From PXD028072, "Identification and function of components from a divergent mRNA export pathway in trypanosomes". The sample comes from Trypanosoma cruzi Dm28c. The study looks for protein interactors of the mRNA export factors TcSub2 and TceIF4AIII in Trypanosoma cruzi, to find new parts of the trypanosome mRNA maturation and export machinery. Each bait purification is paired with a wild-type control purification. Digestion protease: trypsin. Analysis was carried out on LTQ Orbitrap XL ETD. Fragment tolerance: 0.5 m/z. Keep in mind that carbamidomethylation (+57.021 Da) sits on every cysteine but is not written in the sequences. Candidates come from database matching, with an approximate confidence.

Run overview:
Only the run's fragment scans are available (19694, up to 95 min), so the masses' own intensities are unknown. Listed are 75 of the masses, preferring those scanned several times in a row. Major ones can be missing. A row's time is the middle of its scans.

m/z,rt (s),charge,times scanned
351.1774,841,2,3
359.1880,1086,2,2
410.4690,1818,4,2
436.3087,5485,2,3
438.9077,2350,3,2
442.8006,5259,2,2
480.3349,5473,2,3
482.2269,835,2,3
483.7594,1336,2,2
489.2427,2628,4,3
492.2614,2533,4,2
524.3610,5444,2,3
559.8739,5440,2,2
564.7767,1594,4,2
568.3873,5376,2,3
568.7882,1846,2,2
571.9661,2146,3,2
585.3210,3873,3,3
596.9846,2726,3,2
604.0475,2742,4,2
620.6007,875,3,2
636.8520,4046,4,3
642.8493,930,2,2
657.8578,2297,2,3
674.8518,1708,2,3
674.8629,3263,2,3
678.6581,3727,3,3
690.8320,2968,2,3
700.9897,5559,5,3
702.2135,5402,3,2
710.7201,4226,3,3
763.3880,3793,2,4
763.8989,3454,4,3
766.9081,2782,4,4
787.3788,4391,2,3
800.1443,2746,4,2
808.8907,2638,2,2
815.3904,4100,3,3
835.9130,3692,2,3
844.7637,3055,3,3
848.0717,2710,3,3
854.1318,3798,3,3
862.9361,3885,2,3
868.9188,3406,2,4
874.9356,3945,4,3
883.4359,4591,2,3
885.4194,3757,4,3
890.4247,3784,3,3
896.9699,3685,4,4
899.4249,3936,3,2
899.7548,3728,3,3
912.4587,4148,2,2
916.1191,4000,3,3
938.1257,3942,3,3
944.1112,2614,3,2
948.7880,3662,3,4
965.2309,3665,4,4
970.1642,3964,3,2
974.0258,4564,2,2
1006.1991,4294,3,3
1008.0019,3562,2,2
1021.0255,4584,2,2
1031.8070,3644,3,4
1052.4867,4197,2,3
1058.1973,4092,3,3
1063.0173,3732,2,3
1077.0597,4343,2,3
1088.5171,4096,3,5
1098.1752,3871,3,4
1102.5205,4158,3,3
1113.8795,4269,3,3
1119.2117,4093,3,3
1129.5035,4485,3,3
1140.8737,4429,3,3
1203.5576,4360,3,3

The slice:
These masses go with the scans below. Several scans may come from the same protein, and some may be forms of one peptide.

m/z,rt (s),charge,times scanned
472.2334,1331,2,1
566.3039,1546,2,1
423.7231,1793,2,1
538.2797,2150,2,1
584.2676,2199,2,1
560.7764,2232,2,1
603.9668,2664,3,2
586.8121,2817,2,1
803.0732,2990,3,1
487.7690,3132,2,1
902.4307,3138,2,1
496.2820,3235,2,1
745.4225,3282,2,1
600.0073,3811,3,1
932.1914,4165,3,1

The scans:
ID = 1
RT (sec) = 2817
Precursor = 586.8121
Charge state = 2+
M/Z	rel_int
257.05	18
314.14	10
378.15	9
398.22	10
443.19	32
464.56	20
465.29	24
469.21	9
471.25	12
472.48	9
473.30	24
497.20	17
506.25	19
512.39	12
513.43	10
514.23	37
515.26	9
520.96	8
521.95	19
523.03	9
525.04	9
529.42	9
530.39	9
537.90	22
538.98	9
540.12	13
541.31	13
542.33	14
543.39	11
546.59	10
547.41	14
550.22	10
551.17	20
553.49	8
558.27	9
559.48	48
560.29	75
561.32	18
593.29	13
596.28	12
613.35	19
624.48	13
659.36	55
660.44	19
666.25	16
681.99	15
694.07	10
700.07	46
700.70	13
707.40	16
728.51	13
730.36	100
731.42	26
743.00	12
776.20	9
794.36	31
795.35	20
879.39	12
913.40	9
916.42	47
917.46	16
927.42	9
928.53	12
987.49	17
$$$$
Sequence: NAAWAVSNLAR
Confidence: confident
From: Importin subunit alpha (TCDM_01484, V5B924)
Peak assignments: 473.30 -> y4, 560.29 -> y5, 659.36 -> y6, 730.36 -> y7, 916.42 -> y8, 987.49 -> y9, 257.05 -> b3, 443.19 -> b4, 514.23 -> b5, 613.35 -> b6, 927.42 -> b9, 497.20 -> b5-NH3, 596.28 -> b6-NH3, 515.26 -> b5 M+1, 561.32 -> y5 M+1, 660.44 -> y6 M+1, 731.42 -> y7 M+1, 917.46 -> y8 M+1

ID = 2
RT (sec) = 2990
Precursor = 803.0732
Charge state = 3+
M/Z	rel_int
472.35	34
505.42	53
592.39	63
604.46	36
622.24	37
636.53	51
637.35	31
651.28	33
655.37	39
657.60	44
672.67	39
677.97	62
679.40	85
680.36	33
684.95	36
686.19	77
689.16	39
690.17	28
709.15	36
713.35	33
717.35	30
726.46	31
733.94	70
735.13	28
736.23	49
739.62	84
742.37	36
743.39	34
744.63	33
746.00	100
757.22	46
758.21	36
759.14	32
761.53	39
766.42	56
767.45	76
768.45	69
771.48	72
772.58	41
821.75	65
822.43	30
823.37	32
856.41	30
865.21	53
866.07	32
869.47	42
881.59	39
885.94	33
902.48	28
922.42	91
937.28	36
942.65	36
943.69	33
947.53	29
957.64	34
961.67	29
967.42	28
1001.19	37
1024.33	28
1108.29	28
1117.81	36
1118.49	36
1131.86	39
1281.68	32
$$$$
Sequence: ATPTAAAASVTSTAAAAAGVSSSGSSVR
Confidence: fairly confident
From: cysteine desulfurase (TCDM_08025, V5B8M0)
Peak assignments: 505.42 -> y5, 592.39 -> y6, 679.40 -> y7, 766.42 -> y8, 922.42 -> y10, 1118.49 -> y26++, 655.37 -> b8, 742.37 -> b9, 942.65 -> b11, 672.67 -> b16++, 821.75 -> b20++, 865.21 -> b21++, 1024.33 -> b25++, 1108.29 -> b27-H2O++, 680.36 -> y7 M+1

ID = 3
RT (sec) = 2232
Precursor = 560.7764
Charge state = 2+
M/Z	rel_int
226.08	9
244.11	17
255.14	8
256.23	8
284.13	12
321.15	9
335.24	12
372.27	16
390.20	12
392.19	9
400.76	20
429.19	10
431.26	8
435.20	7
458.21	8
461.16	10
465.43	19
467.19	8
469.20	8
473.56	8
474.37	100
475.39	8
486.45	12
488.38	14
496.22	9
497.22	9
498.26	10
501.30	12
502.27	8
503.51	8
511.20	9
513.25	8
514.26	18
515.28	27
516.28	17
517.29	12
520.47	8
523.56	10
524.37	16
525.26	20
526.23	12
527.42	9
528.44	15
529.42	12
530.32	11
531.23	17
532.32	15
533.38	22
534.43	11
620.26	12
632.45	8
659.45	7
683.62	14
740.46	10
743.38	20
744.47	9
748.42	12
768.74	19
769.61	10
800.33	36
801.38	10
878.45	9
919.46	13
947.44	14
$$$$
Sequence: [+42.0106]-MFGGQGEKPK
Confidence: confident
From: Importin subunit alpha (TCDM_01484, V5B924)
Peak assignments: 244.11 -> y2, 372.27 -> y3, 501.30 -> y4, 743.38 -> y7, 800.33 -> y8, 400.76 -> y8++, 947.44 -> y9, 474.37 -> y9++, 321.15 -> b2, 435.20 -> b4, 620.26 -> b6, 744.47 -> y7 M+1, 801.38 -> y8 M+1

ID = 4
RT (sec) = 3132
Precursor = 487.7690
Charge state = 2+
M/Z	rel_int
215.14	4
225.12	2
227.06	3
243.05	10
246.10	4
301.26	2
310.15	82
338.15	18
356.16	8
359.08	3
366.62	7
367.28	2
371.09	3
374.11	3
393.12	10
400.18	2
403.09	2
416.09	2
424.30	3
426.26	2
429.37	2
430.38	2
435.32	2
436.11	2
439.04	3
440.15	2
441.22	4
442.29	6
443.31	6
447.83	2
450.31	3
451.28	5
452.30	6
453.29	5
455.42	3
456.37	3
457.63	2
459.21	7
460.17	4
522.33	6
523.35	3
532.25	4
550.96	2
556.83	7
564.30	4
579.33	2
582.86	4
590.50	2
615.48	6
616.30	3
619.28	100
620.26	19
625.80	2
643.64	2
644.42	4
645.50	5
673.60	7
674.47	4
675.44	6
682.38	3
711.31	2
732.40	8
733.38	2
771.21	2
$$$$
Sequence: ELLPEFAR
Confidence: confident
From: Importin subunit alpha (TCDM_01484, V5B924)
Peak assignments: 246.10 -> y2, 393.12 -> y3, 619.28 -> y5, 310.15 -> y5++, 732.40 -> y6, 243.05 -> b2, 356.16 -> b3, 225.12 -> b2-H2O, 338.15 -> b3-H2O, 564.30 -> b5-H2O, 711.31 -> b6-H2O, 215.14 -> a2, 620.26 -> y5 M+1, 733.38 -> y6 M+1

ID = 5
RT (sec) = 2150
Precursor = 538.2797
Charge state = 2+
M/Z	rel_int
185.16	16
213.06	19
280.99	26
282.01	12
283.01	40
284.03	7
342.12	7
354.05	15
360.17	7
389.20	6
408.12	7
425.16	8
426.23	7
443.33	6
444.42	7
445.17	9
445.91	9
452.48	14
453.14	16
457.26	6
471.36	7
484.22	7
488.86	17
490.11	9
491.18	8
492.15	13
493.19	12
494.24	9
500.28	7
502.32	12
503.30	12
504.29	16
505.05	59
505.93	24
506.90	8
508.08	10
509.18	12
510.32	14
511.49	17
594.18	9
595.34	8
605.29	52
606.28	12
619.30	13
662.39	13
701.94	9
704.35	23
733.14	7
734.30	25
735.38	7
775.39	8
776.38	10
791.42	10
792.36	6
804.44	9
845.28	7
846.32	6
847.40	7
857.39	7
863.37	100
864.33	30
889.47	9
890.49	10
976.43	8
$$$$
Sequence: VLEDETLEK
Confidence: fairly confident
From: EF-hand domain-containing protein (TCDM_01813, V5BTM0)
Peak assignments: 389.20 -> y3, 490.11 -> y4, 619.30 -> y5, 734.30 -> y6, 863.37 -> y7, 976.43 -> y8, 488.86 -> y8++, 213.06 -> b2, 342.12 -> b3, 457.26 -> b4, 845.28 -> y7-H2O, 185.16 -> a2, 735.38 -> y6 M+1, 864.33 -> y7 M+1

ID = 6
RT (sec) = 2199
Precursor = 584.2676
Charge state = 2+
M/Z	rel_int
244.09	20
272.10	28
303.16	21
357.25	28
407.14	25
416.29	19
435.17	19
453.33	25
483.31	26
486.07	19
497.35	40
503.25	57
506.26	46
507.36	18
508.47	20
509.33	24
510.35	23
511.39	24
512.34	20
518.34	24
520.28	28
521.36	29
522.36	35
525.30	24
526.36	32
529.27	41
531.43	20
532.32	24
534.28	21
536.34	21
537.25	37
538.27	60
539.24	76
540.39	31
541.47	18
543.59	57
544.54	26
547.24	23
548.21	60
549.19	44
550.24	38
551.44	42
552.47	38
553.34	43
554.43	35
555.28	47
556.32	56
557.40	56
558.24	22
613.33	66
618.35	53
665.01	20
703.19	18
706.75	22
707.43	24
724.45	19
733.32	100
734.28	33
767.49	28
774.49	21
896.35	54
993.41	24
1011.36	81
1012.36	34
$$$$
Sequence: GVDYDDSLQR
Confidence: confident
From: Putative G5-interacting protein (C3747_12g128, A0A2V2XFC8)
Peak assignments: 303.16 -> y2, 416.29 -> y3, 503.25 -> y4, 618.35 -> y5, 733.32 -> y6, 896.35 -> y7, 1011.36 -> y8, 506.26 -> y8++, 272.10 -> b3, 435.17 -> b4, 993.41 -> b9, 244.09 -> a3, 407.14 -> a4, 734.28 -> y6 M+1, 1012.36 -> y8 M+1

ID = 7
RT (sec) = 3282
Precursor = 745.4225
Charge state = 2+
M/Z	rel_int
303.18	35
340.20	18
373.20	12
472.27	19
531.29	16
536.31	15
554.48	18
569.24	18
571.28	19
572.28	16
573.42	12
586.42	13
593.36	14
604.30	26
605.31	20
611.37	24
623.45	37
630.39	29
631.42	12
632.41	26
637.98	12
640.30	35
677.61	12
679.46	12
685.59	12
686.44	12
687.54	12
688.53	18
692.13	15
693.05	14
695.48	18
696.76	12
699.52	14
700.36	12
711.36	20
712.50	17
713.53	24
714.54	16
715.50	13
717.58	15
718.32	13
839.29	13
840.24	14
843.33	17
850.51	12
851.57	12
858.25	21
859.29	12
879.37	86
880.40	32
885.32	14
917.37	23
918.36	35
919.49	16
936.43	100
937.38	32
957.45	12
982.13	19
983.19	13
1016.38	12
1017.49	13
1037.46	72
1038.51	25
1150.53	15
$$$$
Sequence: LILLTGPAAASYSGR
Confidence: confident
From: dolichyl-diphosphooligosaccharide--protein glycotransferase (C4B63_15g14, A0A2V2VLX8)
Peak assignments: 569.24 -> y5, 640.30 -> y6, 711.36 -> y7, 879.37 -> y9, 936.43 -> y10, 1037.46 -> y11, 1150.53 -> y12, 632.41 -> y13++, 340.20 -> b3, 554.48 -> b5, 611.37 -> b6, 850.51 -> b9, 623.45 -> y13-H2O++, 536.31 -> b5-H2O, 593.36 -> b6-H2O, 880.40 -> y9 M+1, 937.38 -> y10 M+1, 1038.51 -> y11 M+1

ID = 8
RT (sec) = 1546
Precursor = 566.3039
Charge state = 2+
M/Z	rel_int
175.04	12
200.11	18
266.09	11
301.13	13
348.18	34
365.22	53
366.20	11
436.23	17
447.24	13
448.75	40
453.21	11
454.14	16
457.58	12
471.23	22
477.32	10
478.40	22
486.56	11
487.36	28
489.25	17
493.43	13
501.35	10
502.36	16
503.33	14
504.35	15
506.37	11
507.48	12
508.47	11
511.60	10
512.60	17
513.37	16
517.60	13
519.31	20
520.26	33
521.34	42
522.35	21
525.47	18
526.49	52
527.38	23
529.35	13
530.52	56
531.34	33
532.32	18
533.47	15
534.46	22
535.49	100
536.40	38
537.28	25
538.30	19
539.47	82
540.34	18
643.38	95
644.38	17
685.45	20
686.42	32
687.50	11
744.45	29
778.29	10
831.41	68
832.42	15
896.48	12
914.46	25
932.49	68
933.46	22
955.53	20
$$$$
Sequence: AQTSTPVVNSK
Confidence: confident
From: Putative retrotransposon hot spot (RHS) protein (C4B63_87g143, A0A2V2UZI2)
Peak assignments: 348.18 -> y3, 447.24 -> y4, 643.38 -> y6, 744.45 -> y7, 831.41 -> y8, 932.49 -> y9, 200.11 -> b2, 301.13 -> b3, 489.25 -> b5, 685.45 -> b7, 914.46 -> y9-H2O, 471.23 -> b5-H2O, 644.38 -> y6 M+1, 832.42 -> y8 M+1, 933.46 -> y9 M+1

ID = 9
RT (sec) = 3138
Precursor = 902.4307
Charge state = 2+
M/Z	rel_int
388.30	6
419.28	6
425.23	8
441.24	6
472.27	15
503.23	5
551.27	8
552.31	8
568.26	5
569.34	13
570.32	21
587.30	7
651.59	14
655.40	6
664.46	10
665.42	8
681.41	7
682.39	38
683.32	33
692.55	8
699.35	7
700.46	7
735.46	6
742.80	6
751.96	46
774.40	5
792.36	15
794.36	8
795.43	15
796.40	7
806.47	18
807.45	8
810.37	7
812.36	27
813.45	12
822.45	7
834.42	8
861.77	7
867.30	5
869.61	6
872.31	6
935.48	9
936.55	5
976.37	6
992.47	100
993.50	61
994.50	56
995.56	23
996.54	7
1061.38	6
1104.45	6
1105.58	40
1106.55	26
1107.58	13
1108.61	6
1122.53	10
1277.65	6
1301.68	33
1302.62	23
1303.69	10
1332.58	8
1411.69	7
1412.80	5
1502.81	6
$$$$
Sequence: DESGNPVIGENSSVMLR
Confidence: fairly confident
From: Major vault protein (TCDM_07264, V5AUX6)
Peak assignments: 419.28 -> y3, 806.47 -> y7, 935.48 -> y8, 992.47 -> y9, 1105.58 -> y10, 1301.68 -> y12, 651.59 -> y12++, 503.23 -> b5, 699.35 -> b7, 812.36 -> b8, 587.30 -> y5-H2O, 681.41 -> b7-H2O, 682.39 -> b7-NH3, 794.36 -> b8-H2O, 795.43 -> b8-NH3, 796.40 -> b8-NH3 M+1, 807.45 -> y7 M+1, 813.45 -> b8 M+1, 936.55 -> y8 M+1, 993.50 -> y9 M+1, 1106.55 -> y10 M+1, 1302.62 -> y12 M+1

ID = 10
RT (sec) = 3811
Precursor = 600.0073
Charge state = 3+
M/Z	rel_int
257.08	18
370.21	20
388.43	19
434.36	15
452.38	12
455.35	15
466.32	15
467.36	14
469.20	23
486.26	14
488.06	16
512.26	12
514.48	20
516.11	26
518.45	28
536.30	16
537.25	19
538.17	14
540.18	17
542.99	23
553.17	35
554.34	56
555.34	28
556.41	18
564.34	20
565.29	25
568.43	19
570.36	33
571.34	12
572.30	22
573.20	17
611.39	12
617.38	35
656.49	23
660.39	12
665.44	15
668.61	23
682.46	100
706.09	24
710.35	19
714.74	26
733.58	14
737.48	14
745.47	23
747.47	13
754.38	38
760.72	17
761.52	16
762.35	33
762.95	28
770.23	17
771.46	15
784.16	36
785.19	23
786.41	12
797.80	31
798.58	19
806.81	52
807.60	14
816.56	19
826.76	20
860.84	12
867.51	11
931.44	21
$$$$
Sequence: NAALVTAILDAQTQQLK
Confidence: confident
From: Putative G5-interacting protein (C3747_12g128, A0A2V2XFC8)
Peak assignments: 516.11 -> y4, 617.38 -> y5, 745.47 -> y6, 816.56 -> y7, 931.44 -> y8, 466.32 -> y8++, 665.44 -> y12++, 806.81 -> y15++, 257.08 -> b3, 370.21 -> b4, 469.20 -> b5, 570.36 -> b6, 754.38 -> b8, 867.51 -> b9, 434.36 -> b9++, 826.76 -> b16++, 553.17 -> b6-NH3, 706.09 -> b14++ or y13-H2O++, 571.34 -> b6 M+1

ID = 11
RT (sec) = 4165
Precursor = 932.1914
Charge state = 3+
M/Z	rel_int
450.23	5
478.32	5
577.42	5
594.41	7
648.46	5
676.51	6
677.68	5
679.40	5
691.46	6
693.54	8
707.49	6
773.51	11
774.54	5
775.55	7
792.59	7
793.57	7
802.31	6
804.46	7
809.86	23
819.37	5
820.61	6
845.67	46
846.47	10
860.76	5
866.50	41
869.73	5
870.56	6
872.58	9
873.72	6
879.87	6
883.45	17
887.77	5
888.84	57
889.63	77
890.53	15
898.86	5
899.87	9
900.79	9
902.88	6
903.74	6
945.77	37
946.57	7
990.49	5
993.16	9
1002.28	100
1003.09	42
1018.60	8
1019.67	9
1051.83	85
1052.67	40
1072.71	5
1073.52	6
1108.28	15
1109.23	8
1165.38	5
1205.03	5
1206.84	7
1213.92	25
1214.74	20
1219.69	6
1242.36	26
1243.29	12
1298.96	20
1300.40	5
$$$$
Sequence: VVLGPNLVILSPDEEFTVVSLSGGKPK
Confidence: confident
From: Major vault protein (TCDM_07264, V5AUX6)
Peak assignments: 773.51 -> y8, 872.58 -> y9, 1072.71 -> y11, 1219.69 -> y12, 845.67 -> y16++, 888.84 -> y17++, 945.77 -> y18++, 1002.28 -> y19++, 1051.83 -> y20++, 1108.28 -> y21++, 1165.38 -> y22++, 1213.92 -> y23++, 809.86 -> y23+++, 1242.36 -> y24++, 1298.96 -> y25++, 866.50 -> y25+++, 693.54 -> b7, 792.59 -> b8, 1018.60 -> b10, 993.16 -> y19-H2O++, 775.55 -> b8-NH3, 873.72 -> y9 M+1

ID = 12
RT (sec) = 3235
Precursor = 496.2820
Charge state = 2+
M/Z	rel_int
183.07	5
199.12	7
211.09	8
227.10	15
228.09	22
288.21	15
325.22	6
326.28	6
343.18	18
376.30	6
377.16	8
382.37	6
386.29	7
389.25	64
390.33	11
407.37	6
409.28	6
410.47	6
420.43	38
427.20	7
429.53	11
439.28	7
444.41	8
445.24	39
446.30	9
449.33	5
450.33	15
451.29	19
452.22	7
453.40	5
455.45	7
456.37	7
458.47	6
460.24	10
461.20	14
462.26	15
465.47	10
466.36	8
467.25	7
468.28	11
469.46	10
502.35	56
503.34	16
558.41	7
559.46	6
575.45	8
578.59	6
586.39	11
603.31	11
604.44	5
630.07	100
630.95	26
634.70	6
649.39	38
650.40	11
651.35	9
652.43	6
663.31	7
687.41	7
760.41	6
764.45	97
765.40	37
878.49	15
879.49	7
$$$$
Sequence: LNDFLTLR
Confidence: confident
From: Retrotransposon hot spot (RHS) protein, putative (Tc00.1047053459199.10, Q4CQ60)
Peak assignments: 288.21 -> y2, 389.25 -> y3, 502.35 -> y4, 649.39 -> y5, 764.45 -> y6, 878.49 -> y7, 228.09 -> b2, 343.18 -> b3, 603.31 -> b5, 211.09 -> b2-NH3, 326.28 -> b3-NH3, 586.39 -> b5-NH3, 687.41 -> b6-NH3, 462.26 -> a4, 390.33 -> y3 M+1, 503.34 -> y4 M+1, 604.44 -> b5 M+1, 650.40 -> y5 M+1, 765.40 -> y6 M+1, 879.49 -> y7 M+1

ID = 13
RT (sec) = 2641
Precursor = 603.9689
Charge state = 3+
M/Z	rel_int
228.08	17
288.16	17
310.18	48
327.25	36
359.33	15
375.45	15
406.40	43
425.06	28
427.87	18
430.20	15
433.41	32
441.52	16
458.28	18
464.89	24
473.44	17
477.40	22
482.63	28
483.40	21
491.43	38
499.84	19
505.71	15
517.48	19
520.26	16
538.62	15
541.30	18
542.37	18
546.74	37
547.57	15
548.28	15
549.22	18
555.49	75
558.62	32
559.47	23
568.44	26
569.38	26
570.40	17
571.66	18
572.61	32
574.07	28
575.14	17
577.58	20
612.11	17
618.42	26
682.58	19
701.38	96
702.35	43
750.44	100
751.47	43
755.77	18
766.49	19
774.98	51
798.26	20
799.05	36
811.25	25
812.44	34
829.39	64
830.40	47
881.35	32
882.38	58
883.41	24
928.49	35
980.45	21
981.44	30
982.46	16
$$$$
Sequence: FNVQHNAAVQIYDYK
Confidence: confident
From: Major vault protein (TCDM_07264, V5AUX6)
Peak assignments: 310.18 -> y2, 425.06 -> y3, 701.38 -> y5, 829.39 -> y6, 928.49 -> y7, 464.89 -> y7++, 774.98 -> y13++, 406.40 -> b7++, 882.38 -> b8, 981.44 -> b9, 491.43 -> b9++, 555.49 -> b10++, 612.11 -> b11++, 441.52 -> y11+++ or b8++, 702.35 -> y5 M+1, 883.41 -> b8 M+1, 982.46 -> b9 M+1

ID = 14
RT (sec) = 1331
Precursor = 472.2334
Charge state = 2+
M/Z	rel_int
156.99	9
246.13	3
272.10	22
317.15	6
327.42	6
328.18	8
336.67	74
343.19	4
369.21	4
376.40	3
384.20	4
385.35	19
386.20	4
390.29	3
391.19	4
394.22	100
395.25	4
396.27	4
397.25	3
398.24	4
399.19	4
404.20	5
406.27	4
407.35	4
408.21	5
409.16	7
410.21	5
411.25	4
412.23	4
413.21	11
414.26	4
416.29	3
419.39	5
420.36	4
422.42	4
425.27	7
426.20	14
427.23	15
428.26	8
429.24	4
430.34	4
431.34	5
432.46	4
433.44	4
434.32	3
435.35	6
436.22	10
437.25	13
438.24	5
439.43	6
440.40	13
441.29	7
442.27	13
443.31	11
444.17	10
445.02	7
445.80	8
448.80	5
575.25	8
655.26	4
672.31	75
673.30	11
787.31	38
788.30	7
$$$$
Sequence: GVDPNGSAAR
Confidence: confident
From: DUF423 domain-containing protein (C4B63_6g2366c, A0A2V2W1R9)
Peak assignments: 246.13 -> y2, 317.15 -> y3, 404.20 -> y4, 575.25 -> y6, 672.31 -> y7, 336.67 -> y7++, 787.31 -> y8, 394.22 -> y8++, 156.99 -> b2, 272.10 -> b3, 369.21 -> b4, 655.26 -> y7-NH3, 385.35 -> y8-H2O++, 673.30 -> y7 M+1, 788.30 -> y8 M+1

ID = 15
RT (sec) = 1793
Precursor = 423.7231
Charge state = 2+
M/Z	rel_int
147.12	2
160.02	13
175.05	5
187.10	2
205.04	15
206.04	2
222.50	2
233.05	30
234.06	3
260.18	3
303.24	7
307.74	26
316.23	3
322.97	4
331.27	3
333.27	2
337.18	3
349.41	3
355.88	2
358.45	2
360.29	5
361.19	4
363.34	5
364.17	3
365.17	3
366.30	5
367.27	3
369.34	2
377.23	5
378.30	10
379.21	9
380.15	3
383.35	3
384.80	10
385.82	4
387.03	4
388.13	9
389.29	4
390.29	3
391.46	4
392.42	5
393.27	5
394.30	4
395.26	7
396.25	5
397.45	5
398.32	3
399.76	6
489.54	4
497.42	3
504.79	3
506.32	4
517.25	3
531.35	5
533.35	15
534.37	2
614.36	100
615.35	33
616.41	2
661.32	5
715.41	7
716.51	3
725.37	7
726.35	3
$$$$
Sequence: MTPELQK
Confidence: fairly confident
From: DUF423 domain-containing protein (C4B63_6g2366c, A0A2V2W1R9)
Peak assignments: 147.12 -> y1, 388.13 -> y3, 517.25 -> y4, 614.36 -> y5, 307.74 -> y5++, 715.41 -> y6, 233.05 -> b2, 205.04 -> a2, 615.35 -> y5 M+1, 716.51 -> y6 M+1

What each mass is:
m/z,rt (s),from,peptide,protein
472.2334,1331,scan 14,GVDPNGSAAR,DUF423 domain-containing protein (A0A2V2W1R9)
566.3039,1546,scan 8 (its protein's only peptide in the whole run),AQTSTPVVNSK,Putative retrotransposon hot spot (RHS) protein (A0A2V2UZI2) (rests on one peptide)
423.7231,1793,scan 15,MTPELQK,DUF423 domain-containing protein (A0A2V2W1R9)
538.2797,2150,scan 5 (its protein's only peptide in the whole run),VLEDETLEK,EF-hand domain-containing protein (V5BTM0) (rests on one peptide)
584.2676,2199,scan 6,GVDYDDSLQR,Putative G5-interacting protein (A0A2V2XFC8)
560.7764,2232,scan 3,[+42.0106]-MFGGQGEKPK,Importin subunit alpha (V5B924)
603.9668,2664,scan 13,FNVQHNAAVQIYDYK,Major vault protein (V5AUX6)
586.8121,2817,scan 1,NAAWAVSNLAR,Importin subunit alpha (V5B924)
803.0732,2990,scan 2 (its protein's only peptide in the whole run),ATPTAAAASVTSTAAAAAGVSSSGSSVR,cysteine desulfurase (V5B8M0) (rests on one peptide)
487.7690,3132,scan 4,ELLPEFAR,Importin subunit alpha (V5B924)
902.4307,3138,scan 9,DESGNPVIGENSSVMLR,Major vault protein (V5AUX6)
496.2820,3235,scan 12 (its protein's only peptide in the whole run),LNDFLTLR,"Retrotransposon hot spot (RHS) protein, putative (Q4CQ60) (rests on one peptide)"
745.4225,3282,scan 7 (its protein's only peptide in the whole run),LILLTGPAAASYSGR,dolichyl-diphosphooligosaccharide--protein glycotransferase (A0A2V2VLX8) (rests on one peptide)
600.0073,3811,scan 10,NAALVTAILDAQTQQLK,Putative G5-interacting protein (A0A2V2XFC8)
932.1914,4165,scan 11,VVLGPNLVILSPDEEFTVVSLSGGKPK,Major vault protein (V5AUX6)

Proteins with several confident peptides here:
- Scans 1, 3 and 4: 3 peptides of Importin subunit alpha (TCDM_01484, V5B924). These scans cover residues 1-10, 81-88 and 231-241 of its 533 residues.
- Scans 6 and 10: 2 peptides of Putative G5-interacting protein (C3747_12g128, A0A2V2XFC8). These scans cover residues 221-230 and 297-313 of its 627 residues.
- Scans 9, 11 and 13: 3 peptides of Major vault protein (TCDM_07264, V5AUX6). These scans cover residues 65-81, 452-466 and 472-498 of its 838 residues.
- Scans 14 and 15: 2 peptides of DUF423 domain-containing protein (C4B63_6g2366c, A0A2V2W1R9). These scans cover residues 34-40 and 65-74 of its 129 residues.